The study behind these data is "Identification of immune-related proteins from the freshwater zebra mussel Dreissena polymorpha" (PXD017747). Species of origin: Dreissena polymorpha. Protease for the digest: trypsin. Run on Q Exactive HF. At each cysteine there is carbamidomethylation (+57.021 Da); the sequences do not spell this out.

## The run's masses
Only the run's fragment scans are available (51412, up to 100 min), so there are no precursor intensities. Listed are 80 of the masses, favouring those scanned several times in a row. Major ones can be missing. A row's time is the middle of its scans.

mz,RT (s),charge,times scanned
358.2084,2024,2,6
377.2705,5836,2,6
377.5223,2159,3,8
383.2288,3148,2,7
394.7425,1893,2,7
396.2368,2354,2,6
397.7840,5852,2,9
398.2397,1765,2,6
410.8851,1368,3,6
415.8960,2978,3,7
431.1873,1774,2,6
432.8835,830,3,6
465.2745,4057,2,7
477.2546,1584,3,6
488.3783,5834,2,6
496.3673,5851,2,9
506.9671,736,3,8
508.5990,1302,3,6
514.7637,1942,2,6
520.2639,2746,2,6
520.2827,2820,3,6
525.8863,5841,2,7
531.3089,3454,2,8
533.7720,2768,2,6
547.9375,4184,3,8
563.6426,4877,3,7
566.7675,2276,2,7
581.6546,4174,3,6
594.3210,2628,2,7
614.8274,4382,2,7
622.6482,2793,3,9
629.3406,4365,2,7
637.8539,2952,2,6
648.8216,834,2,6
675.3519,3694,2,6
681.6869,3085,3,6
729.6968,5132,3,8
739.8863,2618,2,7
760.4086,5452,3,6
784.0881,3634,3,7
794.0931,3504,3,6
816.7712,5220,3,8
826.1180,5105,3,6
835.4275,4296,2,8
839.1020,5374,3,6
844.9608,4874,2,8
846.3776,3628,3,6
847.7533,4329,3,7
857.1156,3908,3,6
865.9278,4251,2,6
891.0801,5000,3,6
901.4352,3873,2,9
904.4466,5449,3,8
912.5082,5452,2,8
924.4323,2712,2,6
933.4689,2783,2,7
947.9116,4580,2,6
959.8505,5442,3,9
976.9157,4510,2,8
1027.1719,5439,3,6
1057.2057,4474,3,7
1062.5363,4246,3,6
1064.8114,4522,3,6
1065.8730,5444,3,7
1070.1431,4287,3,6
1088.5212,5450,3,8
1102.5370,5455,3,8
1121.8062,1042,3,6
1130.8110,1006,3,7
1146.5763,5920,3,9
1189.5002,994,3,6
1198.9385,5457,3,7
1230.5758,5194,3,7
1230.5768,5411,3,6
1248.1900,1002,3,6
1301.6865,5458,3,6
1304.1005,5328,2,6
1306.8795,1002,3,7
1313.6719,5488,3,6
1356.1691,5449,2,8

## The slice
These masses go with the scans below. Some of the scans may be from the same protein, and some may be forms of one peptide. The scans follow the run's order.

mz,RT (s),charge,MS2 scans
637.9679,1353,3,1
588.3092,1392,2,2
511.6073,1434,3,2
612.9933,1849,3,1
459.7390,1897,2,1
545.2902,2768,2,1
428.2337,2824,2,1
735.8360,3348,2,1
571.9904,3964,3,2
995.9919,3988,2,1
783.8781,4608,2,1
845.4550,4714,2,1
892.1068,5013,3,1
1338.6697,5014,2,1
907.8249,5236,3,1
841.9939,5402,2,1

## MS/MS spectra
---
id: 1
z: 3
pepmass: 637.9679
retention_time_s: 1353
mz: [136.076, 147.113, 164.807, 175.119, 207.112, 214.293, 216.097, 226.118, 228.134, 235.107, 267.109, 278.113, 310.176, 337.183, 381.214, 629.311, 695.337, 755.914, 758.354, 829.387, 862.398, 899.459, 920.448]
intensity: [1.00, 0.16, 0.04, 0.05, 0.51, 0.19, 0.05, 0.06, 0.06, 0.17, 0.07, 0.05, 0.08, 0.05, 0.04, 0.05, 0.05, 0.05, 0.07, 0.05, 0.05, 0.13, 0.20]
Interpreted peaks: 136.076 = immonium Y, 147.113 = y1, 207.112 = a2, 226.118 = PQ internal, 235.107 = b2, 267.109 = EH internal, 310.176 = y2, 381.214 = y3, 695.337 = y6, 920.448 = y8
Candidate peptides:
1. YAYAKEHEPQNAEAYK [90%]

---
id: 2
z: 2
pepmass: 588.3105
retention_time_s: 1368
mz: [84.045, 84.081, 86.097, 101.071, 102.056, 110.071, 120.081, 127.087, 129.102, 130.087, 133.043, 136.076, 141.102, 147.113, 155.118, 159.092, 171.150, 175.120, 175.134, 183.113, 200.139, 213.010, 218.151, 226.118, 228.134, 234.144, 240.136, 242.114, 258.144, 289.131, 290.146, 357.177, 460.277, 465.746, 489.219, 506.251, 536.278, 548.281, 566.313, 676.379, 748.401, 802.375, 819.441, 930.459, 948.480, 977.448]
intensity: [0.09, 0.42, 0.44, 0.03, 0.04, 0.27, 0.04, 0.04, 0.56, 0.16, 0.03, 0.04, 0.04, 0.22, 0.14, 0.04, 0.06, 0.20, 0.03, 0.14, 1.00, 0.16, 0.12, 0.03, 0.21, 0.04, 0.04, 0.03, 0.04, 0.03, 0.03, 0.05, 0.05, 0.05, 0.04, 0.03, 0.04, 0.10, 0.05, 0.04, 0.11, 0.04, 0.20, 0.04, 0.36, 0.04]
Interpreted peaks: none made
Candidate peptides: unknown

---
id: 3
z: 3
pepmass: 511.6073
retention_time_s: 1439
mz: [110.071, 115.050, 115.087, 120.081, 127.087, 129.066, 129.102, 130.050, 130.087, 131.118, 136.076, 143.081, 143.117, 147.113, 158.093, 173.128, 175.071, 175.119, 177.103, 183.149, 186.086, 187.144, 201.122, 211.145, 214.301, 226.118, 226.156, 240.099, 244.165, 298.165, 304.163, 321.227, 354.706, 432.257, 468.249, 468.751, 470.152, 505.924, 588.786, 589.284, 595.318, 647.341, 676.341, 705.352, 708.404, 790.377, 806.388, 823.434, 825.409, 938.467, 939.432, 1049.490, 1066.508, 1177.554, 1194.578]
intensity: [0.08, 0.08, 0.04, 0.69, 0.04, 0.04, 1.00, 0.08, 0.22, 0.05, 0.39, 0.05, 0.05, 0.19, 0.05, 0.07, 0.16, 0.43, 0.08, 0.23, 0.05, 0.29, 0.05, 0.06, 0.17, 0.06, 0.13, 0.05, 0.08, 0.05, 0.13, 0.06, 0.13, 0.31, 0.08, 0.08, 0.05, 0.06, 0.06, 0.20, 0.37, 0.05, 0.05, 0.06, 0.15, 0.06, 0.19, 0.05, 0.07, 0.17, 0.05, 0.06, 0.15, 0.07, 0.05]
Interpreted peaks: 136.076 = immonium Y, 158.093 = y1-NH3, 175.119 = y1, 183.149 = PL-CO internal, 211.145 = PL internal, 226.156 = b2, 298.165 = y4++, 304.163 = y2, 321.227 = b3-H2O, 354.706 = y5++, 432.257 = y3, 505.924 = precursor-NH3+++, 588.786 = y9-H2O++, 589.284 = y9-NH3++, 595.318 = y4, 708.404 = y5, 823.434 = y6, 825.409 = b7, 938.467 = y7, 1049.490 = y8-NH3, 1066.508 = y8, 1177.554 = y9-NH3, 1194.578 = y9
Candidate peptides:
1. KPLQQDDLYKER [99%]

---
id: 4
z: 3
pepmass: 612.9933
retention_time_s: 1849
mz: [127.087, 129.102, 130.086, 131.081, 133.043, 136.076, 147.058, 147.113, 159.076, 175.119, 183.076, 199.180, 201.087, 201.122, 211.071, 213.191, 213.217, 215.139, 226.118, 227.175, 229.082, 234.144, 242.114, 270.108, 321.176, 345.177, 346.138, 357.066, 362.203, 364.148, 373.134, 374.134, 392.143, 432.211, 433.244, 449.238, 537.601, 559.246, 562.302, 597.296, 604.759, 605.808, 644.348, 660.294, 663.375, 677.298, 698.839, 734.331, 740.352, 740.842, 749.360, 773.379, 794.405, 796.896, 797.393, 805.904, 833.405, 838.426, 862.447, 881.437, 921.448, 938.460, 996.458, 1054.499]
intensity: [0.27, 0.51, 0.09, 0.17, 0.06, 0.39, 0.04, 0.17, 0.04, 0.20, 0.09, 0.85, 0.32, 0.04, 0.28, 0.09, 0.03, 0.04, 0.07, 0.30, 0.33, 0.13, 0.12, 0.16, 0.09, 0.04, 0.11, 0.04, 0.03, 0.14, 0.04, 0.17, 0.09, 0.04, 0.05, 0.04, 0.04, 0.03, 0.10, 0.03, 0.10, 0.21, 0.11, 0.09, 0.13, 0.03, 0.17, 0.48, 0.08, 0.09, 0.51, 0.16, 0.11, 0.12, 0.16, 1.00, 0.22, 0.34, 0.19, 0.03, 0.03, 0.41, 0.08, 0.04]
Interpreted peaks: 175.119 = y1, 199.180 = a2, 215.139 = IT internal, 227.175 = b2, 537.601 = y14+++, 597.296 = y10-NH3++, 605.808 = y10++, 644.348 = y5, 698.839 = y12++, 740.352 = y13-H2O++, 740.842 = y13-NH3++, 749.360 = y13++, 796.896 = y14-H2O++, 797.393 = y14-NH3++, 805.904 = y14++, 838.426 = y7, 862.447 = y15++, 1054.499 = y9
Candidate peptides:
1. LIITADRTDGHQNNLR [99%]

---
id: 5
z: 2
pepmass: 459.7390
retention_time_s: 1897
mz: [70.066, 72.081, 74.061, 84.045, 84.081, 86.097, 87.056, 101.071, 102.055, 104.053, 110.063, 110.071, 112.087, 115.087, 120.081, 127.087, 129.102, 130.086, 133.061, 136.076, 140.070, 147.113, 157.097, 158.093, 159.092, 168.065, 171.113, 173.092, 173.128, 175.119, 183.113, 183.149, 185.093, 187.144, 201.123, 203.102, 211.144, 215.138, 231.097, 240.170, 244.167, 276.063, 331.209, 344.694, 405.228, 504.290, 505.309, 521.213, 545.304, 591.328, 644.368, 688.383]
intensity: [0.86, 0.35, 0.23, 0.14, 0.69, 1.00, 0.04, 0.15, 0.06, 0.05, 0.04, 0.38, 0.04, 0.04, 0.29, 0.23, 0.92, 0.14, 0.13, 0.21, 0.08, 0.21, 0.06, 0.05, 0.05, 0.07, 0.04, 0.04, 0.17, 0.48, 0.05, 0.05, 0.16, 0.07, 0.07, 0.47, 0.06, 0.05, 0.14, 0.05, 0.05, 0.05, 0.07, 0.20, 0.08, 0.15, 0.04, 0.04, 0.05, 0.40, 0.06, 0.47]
Interpreted peaks: 70.066 = immonium P, 72.081 = immonium V, 74.061 = a1, 84.045 = immonium E-H2O, 102.055 = immonium E, 104.053 = immonium M, 112.087 = immonium R-NH3, 158.093 = y1-NH3, 175.119 = y1, 203.102 = a2, 231.097 = b2, 344.694 = y6++, 405.228 = y3, 504.290 = y4, 591.328 = y5, 688.383 = y6
Candidate peptides:
1. TEPSVMVR [99%]

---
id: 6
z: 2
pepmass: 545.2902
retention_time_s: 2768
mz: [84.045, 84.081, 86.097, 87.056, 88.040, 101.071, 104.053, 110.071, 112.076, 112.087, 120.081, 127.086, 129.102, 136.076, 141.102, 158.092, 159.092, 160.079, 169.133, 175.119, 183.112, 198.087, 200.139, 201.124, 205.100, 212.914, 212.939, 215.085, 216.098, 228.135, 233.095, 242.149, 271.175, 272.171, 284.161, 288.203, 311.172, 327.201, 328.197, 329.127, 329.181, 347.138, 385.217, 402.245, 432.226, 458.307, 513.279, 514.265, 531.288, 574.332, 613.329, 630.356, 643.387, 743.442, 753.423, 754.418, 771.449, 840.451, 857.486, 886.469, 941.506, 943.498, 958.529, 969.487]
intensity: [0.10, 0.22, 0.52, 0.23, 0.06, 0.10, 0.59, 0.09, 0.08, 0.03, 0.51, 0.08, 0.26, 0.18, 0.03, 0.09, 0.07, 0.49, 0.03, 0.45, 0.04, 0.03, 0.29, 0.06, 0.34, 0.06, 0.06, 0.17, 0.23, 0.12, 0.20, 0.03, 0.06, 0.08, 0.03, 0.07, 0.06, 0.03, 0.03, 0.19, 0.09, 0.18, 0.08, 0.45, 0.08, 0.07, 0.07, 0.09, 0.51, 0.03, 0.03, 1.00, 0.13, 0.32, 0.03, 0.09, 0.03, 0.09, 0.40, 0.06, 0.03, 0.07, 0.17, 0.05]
Interpreted peaks: 84.045 = immonium E-H2O, 86.097 = immonium L/I, 87.056 = immonium N, 104.053 = immonium M, 112.087 = immonium R-NH3, 158.092 = y1-NH3, 175.119 = y1, 198.087 = TN-H2O internal, 200.139 = NI-CO internal, 205.100 = a2, 215.085 = b2-H2O, 216.098 = TN internal, 228.135 = NI internal, 233.095 = b2, 271.175 = y2-NH3, 288.203 = y2, 311.172 = TNI-H2O internal, 327.201 = NIV internal, 328.197 = y3-NH3, 329.127 = b3-H2O, 329.181 = TNI internal, 347.138 = b3, 385.217 = y4-NH3, 402.245 = y4, 513.279 = y5-H2O, 514.265 = y5-NH3, 531.288 = y5, 613.329 = y6-NH3, 630.356 = y6, 743.442 = y7, 840.451 = y8-NH3, 857.486 = y8, 941.506 = y9-NH3, 958.529 = y9
Candidate peptides:
1. MTNIVEGGLR [99%]

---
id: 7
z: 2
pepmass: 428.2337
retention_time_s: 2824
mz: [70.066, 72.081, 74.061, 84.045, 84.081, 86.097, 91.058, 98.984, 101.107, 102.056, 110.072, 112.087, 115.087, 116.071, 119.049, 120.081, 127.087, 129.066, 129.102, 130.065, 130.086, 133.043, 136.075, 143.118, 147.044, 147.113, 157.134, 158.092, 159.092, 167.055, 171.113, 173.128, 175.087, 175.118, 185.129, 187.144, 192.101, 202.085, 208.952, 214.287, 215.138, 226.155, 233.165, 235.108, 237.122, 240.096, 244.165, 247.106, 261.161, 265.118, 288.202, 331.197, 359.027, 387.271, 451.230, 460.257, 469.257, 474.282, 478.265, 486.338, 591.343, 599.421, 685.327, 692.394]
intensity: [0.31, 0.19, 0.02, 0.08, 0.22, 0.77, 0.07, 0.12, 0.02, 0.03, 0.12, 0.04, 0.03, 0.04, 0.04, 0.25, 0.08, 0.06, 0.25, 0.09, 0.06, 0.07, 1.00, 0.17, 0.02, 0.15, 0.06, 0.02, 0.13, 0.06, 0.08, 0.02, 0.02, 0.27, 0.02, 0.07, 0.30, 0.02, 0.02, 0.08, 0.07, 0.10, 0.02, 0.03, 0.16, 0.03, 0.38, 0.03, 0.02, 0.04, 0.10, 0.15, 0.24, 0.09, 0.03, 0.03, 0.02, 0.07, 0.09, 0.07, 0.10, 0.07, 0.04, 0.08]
Interpreted peaks: 70.066 = immonium P, 74.061 = immonium T, 84.081 = immonium K-NH3, 86.097 = immonium L/I, 101.107 = immonium K, 120.081 = immonium F, 129.102 = y1-H2O, 130.086 = y1-NH3, 136.075 = immonium Y, 147.113 = y1, 187.144 = TI-CO internal, 215.138 = TI internal, 226.155 = y2-H2O, 233.165 = IF-CO internal, 235.108 = FS internal, 237.122 = a2, 244.165 = y2, 247.106 = b2-H2O, 261.161 = IF internal, 265.118 = b2, 331.197 = y3, 460.257 = y4-H2O, 478.265 = y4, 591.343 = y5, 692.394 = y6
Candidate peptides:
1. YTIFSPK [99%]

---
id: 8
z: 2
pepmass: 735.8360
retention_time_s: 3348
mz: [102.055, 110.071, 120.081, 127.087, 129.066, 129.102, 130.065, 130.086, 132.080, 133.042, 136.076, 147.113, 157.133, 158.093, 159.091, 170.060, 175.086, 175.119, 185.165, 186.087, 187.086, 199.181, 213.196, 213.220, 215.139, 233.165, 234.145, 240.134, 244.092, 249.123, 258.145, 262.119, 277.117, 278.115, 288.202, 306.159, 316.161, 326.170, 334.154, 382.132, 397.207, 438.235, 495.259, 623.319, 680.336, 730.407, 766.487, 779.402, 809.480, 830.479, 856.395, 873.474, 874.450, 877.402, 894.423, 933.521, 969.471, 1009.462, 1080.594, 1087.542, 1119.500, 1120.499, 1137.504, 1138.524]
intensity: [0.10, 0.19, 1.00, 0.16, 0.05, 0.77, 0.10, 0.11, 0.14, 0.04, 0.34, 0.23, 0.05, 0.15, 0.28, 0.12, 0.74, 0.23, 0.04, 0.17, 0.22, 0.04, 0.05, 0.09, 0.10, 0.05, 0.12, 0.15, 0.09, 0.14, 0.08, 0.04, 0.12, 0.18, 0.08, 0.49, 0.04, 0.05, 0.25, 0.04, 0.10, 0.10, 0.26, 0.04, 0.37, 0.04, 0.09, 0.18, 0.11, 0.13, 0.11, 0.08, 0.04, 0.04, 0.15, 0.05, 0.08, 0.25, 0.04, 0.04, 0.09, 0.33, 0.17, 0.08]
Interpreted peaks: 120.081 = immonium F, 129.102 = y1-H2O, 130.086 = y1-NH3, 147.113 = y1, 158.093 = GQ-CO internal, 159.091 = immonium W, 186.087 = GQ internal, 234.145 = y2, 244.092 = QD internal, 262.119 = GGF internal, 306.159 = a2, 334.154 = b2, 438.235 = y4, 495.259 = y5, 623.319 = y6, 680.336 = y7, 779.402 = y8, 877.402 = y9-NH3, 894.423 = y9, 1009.462 = y10, 1119.500 = y11-H2O, 1120.499 = y11-NH3, 1137.504 = y11
Candidate peptides:
1. FWQDDVGQGGFSK [99%]

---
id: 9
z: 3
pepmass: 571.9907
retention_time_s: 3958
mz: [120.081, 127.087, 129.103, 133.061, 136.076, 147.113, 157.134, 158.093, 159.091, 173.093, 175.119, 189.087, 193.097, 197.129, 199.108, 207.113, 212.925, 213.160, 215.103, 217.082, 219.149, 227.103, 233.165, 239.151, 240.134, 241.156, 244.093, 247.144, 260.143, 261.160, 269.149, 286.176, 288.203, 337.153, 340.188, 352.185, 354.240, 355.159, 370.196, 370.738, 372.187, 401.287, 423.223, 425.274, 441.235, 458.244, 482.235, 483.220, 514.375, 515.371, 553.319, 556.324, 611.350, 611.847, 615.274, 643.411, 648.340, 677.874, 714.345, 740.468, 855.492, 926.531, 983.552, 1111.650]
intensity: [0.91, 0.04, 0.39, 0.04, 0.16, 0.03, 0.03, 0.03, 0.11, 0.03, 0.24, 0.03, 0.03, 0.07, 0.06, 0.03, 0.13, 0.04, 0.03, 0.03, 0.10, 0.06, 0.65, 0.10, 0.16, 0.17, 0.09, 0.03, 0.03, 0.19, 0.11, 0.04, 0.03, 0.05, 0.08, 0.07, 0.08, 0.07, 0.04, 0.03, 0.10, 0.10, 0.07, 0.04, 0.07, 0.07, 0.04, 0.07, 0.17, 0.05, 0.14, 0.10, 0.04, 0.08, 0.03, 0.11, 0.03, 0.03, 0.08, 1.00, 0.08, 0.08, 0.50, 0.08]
Interpreted peaks: 120.081 = immonium F, 158.093 = y1-NH3, 175.119 = y1, 199.108 = PE-CO internal, 215.103 = VD internal, 219.149 = FV-CO internal, 227.103 = PE internal, 233.165 = a2, 244.093 = DQ internal, 247.144 = FV internal, 261.160 = b2, 288.203 = y2, 340.188 = PEI internal, 370.738 = y6++, 372.187 = DQK internal, 401.287 = y3, 514.375 = y4, 556.324 = y10++, 611.350 = y11-H2O++, 611.847 = y11-NH3++, 643.411 = y5, 648.340 = b12-H2O++, 677.874 = y12++, 740.468 = y6, 855.492 = y7, 926.531 = y8, 983.552 = y9, 1111.650 = y10
Candidate peptides:
1. IFVDQKGADPEILLR [99%]

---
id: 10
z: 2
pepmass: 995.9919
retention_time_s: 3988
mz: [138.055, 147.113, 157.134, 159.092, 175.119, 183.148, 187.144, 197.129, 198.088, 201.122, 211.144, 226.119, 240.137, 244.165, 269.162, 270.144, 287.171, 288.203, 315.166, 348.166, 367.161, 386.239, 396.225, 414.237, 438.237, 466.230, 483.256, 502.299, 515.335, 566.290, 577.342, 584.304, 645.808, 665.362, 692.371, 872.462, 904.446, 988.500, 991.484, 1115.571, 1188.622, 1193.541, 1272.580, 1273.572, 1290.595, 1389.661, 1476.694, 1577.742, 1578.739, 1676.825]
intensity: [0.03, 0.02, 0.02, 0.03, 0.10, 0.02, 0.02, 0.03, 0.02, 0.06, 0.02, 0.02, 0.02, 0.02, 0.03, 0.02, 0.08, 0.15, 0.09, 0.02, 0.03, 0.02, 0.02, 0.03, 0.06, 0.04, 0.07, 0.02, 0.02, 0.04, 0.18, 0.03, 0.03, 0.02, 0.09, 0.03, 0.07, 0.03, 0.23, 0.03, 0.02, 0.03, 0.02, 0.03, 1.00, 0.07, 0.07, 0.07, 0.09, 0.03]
Interpreted peaks: 175.119 = y1, 197.129 = VP internal, 198.088 = b3-H2O, 201.122 = VT internal, 287.171 = a4, 288.203 = y2, 315.166 = b4, 386.239 = a5, 396.225 = b5-H2O, 414.237 = b5, 577.342 = y5, 584.304 = b7-H2O, 692.371 = y6, 904.446 = y8, 991.484 = y9, 1193.541 = y11, 1272.580 = y12-H2O, 1273.572 = y12-NH3, 1290.595 = y12, 1389.661 = y13, 1476.694 = y14, 1577.742 = y15, 1578.739 = y15 isotope, 1676.825 = y16
Candidate peptides:
1. GTGVVTSVPSDSPDDFAALR [99%]

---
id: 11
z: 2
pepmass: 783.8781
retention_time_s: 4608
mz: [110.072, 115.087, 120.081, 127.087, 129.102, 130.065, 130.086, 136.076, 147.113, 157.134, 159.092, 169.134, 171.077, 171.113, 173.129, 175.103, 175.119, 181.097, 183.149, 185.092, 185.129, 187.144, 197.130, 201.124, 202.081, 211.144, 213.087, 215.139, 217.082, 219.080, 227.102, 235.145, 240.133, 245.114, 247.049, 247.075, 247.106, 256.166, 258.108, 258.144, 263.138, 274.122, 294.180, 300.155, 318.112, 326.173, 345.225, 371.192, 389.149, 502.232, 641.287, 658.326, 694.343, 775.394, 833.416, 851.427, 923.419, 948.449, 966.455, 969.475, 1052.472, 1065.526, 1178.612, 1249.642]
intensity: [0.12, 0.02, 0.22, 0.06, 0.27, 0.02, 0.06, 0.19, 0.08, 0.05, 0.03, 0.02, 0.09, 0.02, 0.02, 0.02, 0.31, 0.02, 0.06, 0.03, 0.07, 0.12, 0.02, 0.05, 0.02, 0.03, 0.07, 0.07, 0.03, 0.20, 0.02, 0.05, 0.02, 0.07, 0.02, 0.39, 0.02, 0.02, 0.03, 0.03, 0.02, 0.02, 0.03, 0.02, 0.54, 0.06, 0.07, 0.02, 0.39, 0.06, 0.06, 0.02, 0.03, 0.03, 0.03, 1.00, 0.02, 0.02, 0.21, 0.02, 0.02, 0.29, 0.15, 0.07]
Interpreted peaks: 136.076 = immonium Y, 157.134 = AI-CO internal, 173.129 = IS-CO internal, 175.119 = y1, 183.149 = PI-CO internal, 185.092 = DP-CO internal, 185.129 = AI internal, 201.124 = IS internal, 211.144 = PI internal, 213.087 = DP internal, 217.082 = TD internal, 219.080 = a2, 247.075 = b2, 256.166 = AAI internal, 274.122 = MAA internal, 318.112 = b3, 326.173 = DPI internal, 389.149 = b4, 502.232 = b5, 641.287 = y5, 833.416 = y7-H2O, 851.427 = y7, 948.449 = y8-H2O, 966.455 = y8, 1065.526 = y9, 1178.612 = y10, 1249.642 = y11
Candidate peptides:
1. DMAAIVDPISYTDR [99%]

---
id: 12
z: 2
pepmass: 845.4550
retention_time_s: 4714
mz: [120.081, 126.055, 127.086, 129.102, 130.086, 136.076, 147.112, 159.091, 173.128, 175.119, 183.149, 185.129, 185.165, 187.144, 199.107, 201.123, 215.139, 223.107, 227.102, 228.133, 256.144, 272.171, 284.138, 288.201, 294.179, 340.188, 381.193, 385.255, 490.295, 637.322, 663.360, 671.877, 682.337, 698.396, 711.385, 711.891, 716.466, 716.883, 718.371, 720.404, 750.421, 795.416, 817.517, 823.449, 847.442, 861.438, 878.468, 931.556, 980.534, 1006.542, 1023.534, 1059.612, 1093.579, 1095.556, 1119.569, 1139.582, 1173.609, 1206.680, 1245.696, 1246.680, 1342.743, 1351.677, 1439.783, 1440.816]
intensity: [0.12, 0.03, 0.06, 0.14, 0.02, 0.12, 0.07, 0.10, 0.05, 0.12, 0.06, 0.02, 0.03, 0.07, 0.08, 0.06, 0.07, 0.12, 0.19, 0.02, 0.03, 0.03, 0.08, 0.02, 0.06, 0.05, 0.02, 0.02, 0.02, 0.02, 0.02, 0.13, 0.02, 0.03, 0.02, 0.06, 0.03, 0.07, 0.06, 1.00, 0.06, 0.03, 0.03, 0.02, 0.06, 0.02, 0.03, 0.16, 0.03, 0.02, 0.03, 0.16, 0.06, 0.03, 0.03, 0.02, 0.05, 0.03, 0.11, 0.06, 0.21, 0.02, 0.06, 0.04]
Interpreted peaks: 136.076 = immonium Y, 159.091 = immonium W, 175.119 = y1, 187.144 = TI-CO internal, 215.139 = TI internal, 223.107 = a2, 256.144 = PW-CO internal, 284.138 = PW internal, 288.201 = y2, 381.193 = PPW internal, 490.295 = y4, 663.360 = y11-NH3++, 671.877 = y11++, 711.891 = y12-NH3++, 716.466 = y6, 720.404 = y12++, 817.517 = y7, 931.556 = y8, 1059.612 = y9, 1245.696 = y10, 1342.743 = y11, 1439.783 = y12
Candidate peptides:
1. SYPPWQNTILTTLR [99%]

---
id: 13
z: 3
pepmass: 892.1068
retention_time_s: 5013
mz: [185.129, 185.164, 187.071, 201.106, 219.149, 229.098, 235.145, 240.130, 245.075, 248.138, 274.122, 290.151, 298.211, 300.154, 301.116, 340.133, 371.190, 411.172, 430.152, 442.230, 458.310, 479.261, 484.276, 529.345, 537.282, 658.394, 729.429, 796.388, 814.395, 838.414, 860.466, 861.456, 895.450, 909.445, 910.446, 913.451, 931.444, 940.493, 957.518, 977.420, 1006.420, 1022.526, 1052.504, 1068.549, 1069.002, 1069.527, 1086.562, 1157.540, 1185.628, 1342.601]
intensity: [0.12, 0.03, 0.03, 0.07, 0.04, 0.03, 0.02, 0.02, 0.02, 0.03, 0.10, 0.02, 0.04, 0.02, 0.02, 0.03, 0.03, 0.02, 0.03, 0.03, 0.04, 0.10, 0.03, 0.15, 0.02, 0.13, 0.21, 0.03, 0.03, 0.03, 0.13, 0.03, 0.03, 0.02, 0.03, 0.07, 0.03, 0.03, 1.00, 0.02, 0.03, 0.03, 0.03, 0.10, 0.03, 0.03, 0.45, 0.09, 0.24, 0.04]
Interpreted peaks: 185.129 = b2, 187.071 = AD internal, 201.106 = PM-CO internal, 229.098 = PM internal, 245.075 = ED internal, 298.211 = b3, 300.154 = LAD internal, 301.116 = DAN internal, 371.190 = ALAD internal, 458.310 = y4, 479.261 = y9++, 484.276 = b5, 529.345 = y5, 658.394 = y6, 729.429 = y7, 796.388 = b9-H2O, 814.395 = b9, 860.466 = y8, 895.450 = b10-H2O, 913.451 = b10, 940.493 = y9-NH3, 957.518 = y9, 1068.549 = y10-H2O, 1069.527 = y10-NH3, 1086.562 = y10, 1157.540 = b12, 1185.628 = y11, 1342.601 = b14
Candidate peptides:
1. LALADAGDSVEDANFVEPMAEAGLLR [99%]

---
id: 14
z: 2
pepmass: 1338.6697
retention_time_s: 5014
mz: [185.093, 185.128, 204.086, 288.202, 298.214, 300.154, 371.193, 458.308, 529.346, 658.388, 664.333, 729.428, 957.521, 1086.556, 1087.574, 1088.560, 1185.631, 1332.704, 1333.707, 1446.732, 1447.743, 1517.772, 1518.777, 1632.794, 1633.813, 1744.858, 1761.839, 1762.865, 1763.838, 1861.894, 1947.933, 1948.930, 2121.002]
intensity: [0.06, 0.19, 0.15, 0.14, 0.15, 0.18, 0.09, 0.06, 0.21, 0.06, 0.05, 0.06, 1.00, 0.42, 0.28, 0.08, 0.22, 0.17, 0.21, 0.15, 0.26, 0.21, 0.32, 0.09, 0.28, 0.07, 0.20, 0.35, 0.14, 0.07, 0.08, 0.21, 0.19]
Interpreted peaks: 185.128 = b2, 288.202 = y2, 298.214 = b3, 300.154 = LAD internal, 371.193 = ALAD internal, 458.308 = y4, 529.346 = y5, 658.388 = y6, 729.428 = y7, 957.521 = y9, 1086.556 = y10, 1185.631 = y11, 1332.704 = y12, 1333.707 = y12 isotope, 1446.732 = y13, 1447.743 = y13 isotope, 1517.772 = y14, 1518.777 = y14 isotope, 1632.794 = y15, 1761.839 = y16, 1947.933 = y18, 1948.930 = y18 isotope
Candidate peptides:
1. LALADAGDSVEDANFVEPMAEAGLLR picked at isotope +2 [90%]

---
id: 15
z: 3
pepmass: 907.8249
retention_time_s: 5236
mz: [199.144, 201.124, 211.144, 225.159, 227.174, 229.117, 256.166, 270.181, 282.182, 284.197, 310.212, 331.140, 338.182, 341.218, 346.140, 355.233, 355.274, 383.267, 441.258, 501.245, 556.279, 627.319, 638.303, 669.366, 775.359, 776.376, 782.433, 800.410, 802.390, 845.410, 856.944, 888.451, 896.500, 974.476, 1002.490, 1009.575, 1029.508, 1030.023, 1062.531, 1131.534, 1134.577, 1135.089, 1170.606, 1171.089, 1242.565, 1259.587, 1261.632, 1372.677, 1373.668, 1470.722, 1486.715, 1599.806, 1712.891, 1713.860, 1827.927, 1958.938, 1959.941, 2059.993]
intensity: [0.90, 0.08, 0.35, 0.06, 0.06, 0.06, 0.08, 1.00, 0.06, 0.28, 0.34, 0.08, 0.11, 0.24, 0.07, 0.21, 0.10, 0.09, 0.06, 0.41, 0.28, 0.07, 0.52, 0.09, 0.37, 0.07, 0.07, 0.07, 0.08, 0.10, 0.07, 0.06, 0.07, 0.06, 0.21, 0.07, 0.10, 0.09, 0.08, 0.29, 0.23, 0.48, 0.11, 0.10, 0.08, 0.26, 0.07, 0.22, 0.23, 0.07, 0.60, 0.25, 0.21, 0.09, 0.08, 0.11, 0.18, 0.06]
Interpreted peaks: 199.144 = b2, 201.124 = DL-CO internal, 211.144 = PI internal, 227.174 = LL internal, 229.117 = DL internal, 256.166 = AIA internal, 270.181 = b3, 282.182 = IAP internal, 284.197 = VAI internal, 310.212 = PIV internal, 338.182 = y2, 341.218 = LLN internal, 346.140 = VMD internal, 355.233 = VAIA internal, 383.267 = b4, 501.245 = y3, 556.279 = PIVMD internal, 638.303 = y4, 669.366 = PIVMDL internal, 775.359 = y5, 800.410 = y12++, 856.944 = y13++, 888.451 = y6, 1002.490 = y7, 1009.575 = b10, 1029.508 = y16++, 1131.534 = y8, 1134.577 = y18++, 1242.565 = y9-NH3, 1259.587 = y9, 1372.677 = y10, 1486.715 = y11, 1599.806 = y12, 1712.891 = y13, 1827.927 = y14, 1958.938 = y15, 1959.941 = y15 isotope
Candidate peptides:
1. VVAIAPIVMDLLNLQENLHHYYR [99%]

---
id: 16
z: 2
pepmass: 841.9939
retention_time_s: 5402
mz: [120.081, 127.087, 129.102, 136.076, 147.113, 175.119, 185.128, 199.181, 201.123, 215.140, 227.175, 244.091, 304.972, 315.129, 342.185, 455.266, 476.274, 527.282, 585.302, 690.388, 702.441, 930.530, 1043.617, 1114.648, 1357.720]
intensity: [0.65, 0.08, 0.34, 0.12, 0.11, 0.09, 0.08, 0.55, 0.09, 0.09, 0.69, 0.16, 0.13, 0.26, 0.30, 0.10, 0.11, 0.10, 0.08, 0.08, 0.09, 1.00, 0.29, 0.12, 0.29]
Interpreted peaks: 129.102 = y1-H2O, 147.113 = y1, 185.128 = AL internal, 199.181 = a2, 201.123 = SL internal, 227.175 = b2, 244.091 = DQ internal, 315.129 = DQA internal, 342.185 = LPM internal, 455.266 = LPML internal, 476.274 = y4, 702.441 = y6, 930.530 = y8, 1043.617 = y9, 1114.648 = y10, 1357.720 = y12
Candidate peptides:
1. LLVDQALPMLIESLK [99%]

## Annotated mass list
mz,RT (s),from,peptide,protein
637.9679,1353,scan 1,YAYAKEHEPQNAEAYK,Amine oxidase domain-containing protein (A0A9D4MCL2)
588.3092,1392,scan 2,unknown,-
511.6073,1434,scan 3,KPLQQDDLYKER,Amine oxidase domain-containing protein (A0A9D4MCL2)
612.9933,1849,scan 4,LIITADRTDGHQNNLR,Importin N-terminal domain-containing protein (A0A9D4IFS8)
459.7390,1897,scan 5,TEPSVMVR,leucine--tRNA ligase (A0A9D4KH66)
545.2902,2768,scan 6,MTNIVEGGLR,Amine oxidase domain-containing protein (A0A9D4MCL2)
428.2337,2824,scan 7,YTIFSPK,leucine--tRNA ligase (A0A9D4KH66)
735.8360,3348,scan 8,FWQDDVGQGGFSK,Amine oxidase domain-containing protein (A0A9D4MCL2)
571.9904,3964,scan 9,IFVDQKGADPEILLR,Uncharacterized protein (A0A9D4RMP5)
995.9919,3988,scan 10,GTGVVTSVPSDSPDDFAALR,leucine--tRNA ligase (A0A9D4KH66)
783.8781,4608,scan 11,DMAAIVDPISYTDR,Uncharacterized protein (A0A9D4RMP5)
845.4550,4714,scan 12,SYPPWQNTILTTLR,leucine--tRNA ligase (A0A9D4KH66)
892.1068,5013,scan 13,LALADAGDSVEDANFVEPMAEAGLLR,leucine--tRNA ligase (A0A9D4KH66)
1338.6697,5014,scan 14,LALADAGDSVEDANFVEPMAEAGLLR picked at isotope +2,leucine--tRNA ligase (A0A9D4KH66)
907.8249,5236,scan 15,VVAIAPIVMDLLNLQENLHHYYR,Uncharacterized protein (A0A9D4RMP5)
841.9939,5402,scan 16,LLVDQALPMLIESLK,Importin N-terminal domain-containing protein (A0A9D4IFS8)

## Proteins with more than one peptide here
- Scans 1, 3, 6 and 8: 4 peptides of Amine oxidase domain-containing protein (DPMN_036976, A0A9D4MCL2). These scans cover residues 40-77 and 426-438 of its 584 residues.
- Scans 4 and 16: 2 peptides of Importin N-terminal domain-containing protein (DPMN_172139, A0A9D4IFS8). These scans cover residues 404-418 and 510-525 of its 879 residues.
- Scans 5, 7, 10, 12, 13 and 14: 5 peptides of leucine--tRNA ligase (DPMN_112863, A0A9D4KH66). These scans cover residues 236-242, 384-403, 740-765, 937-950 and 1057-1064 of its 1170 residues.
- Scans 9, 11 and 15: 3 peptides of Uncharacterized protein (DPMN_035212, A0A9D4RMP5). These scans cover residues 660-674, 725-747 and 775-788 of its 986 residues.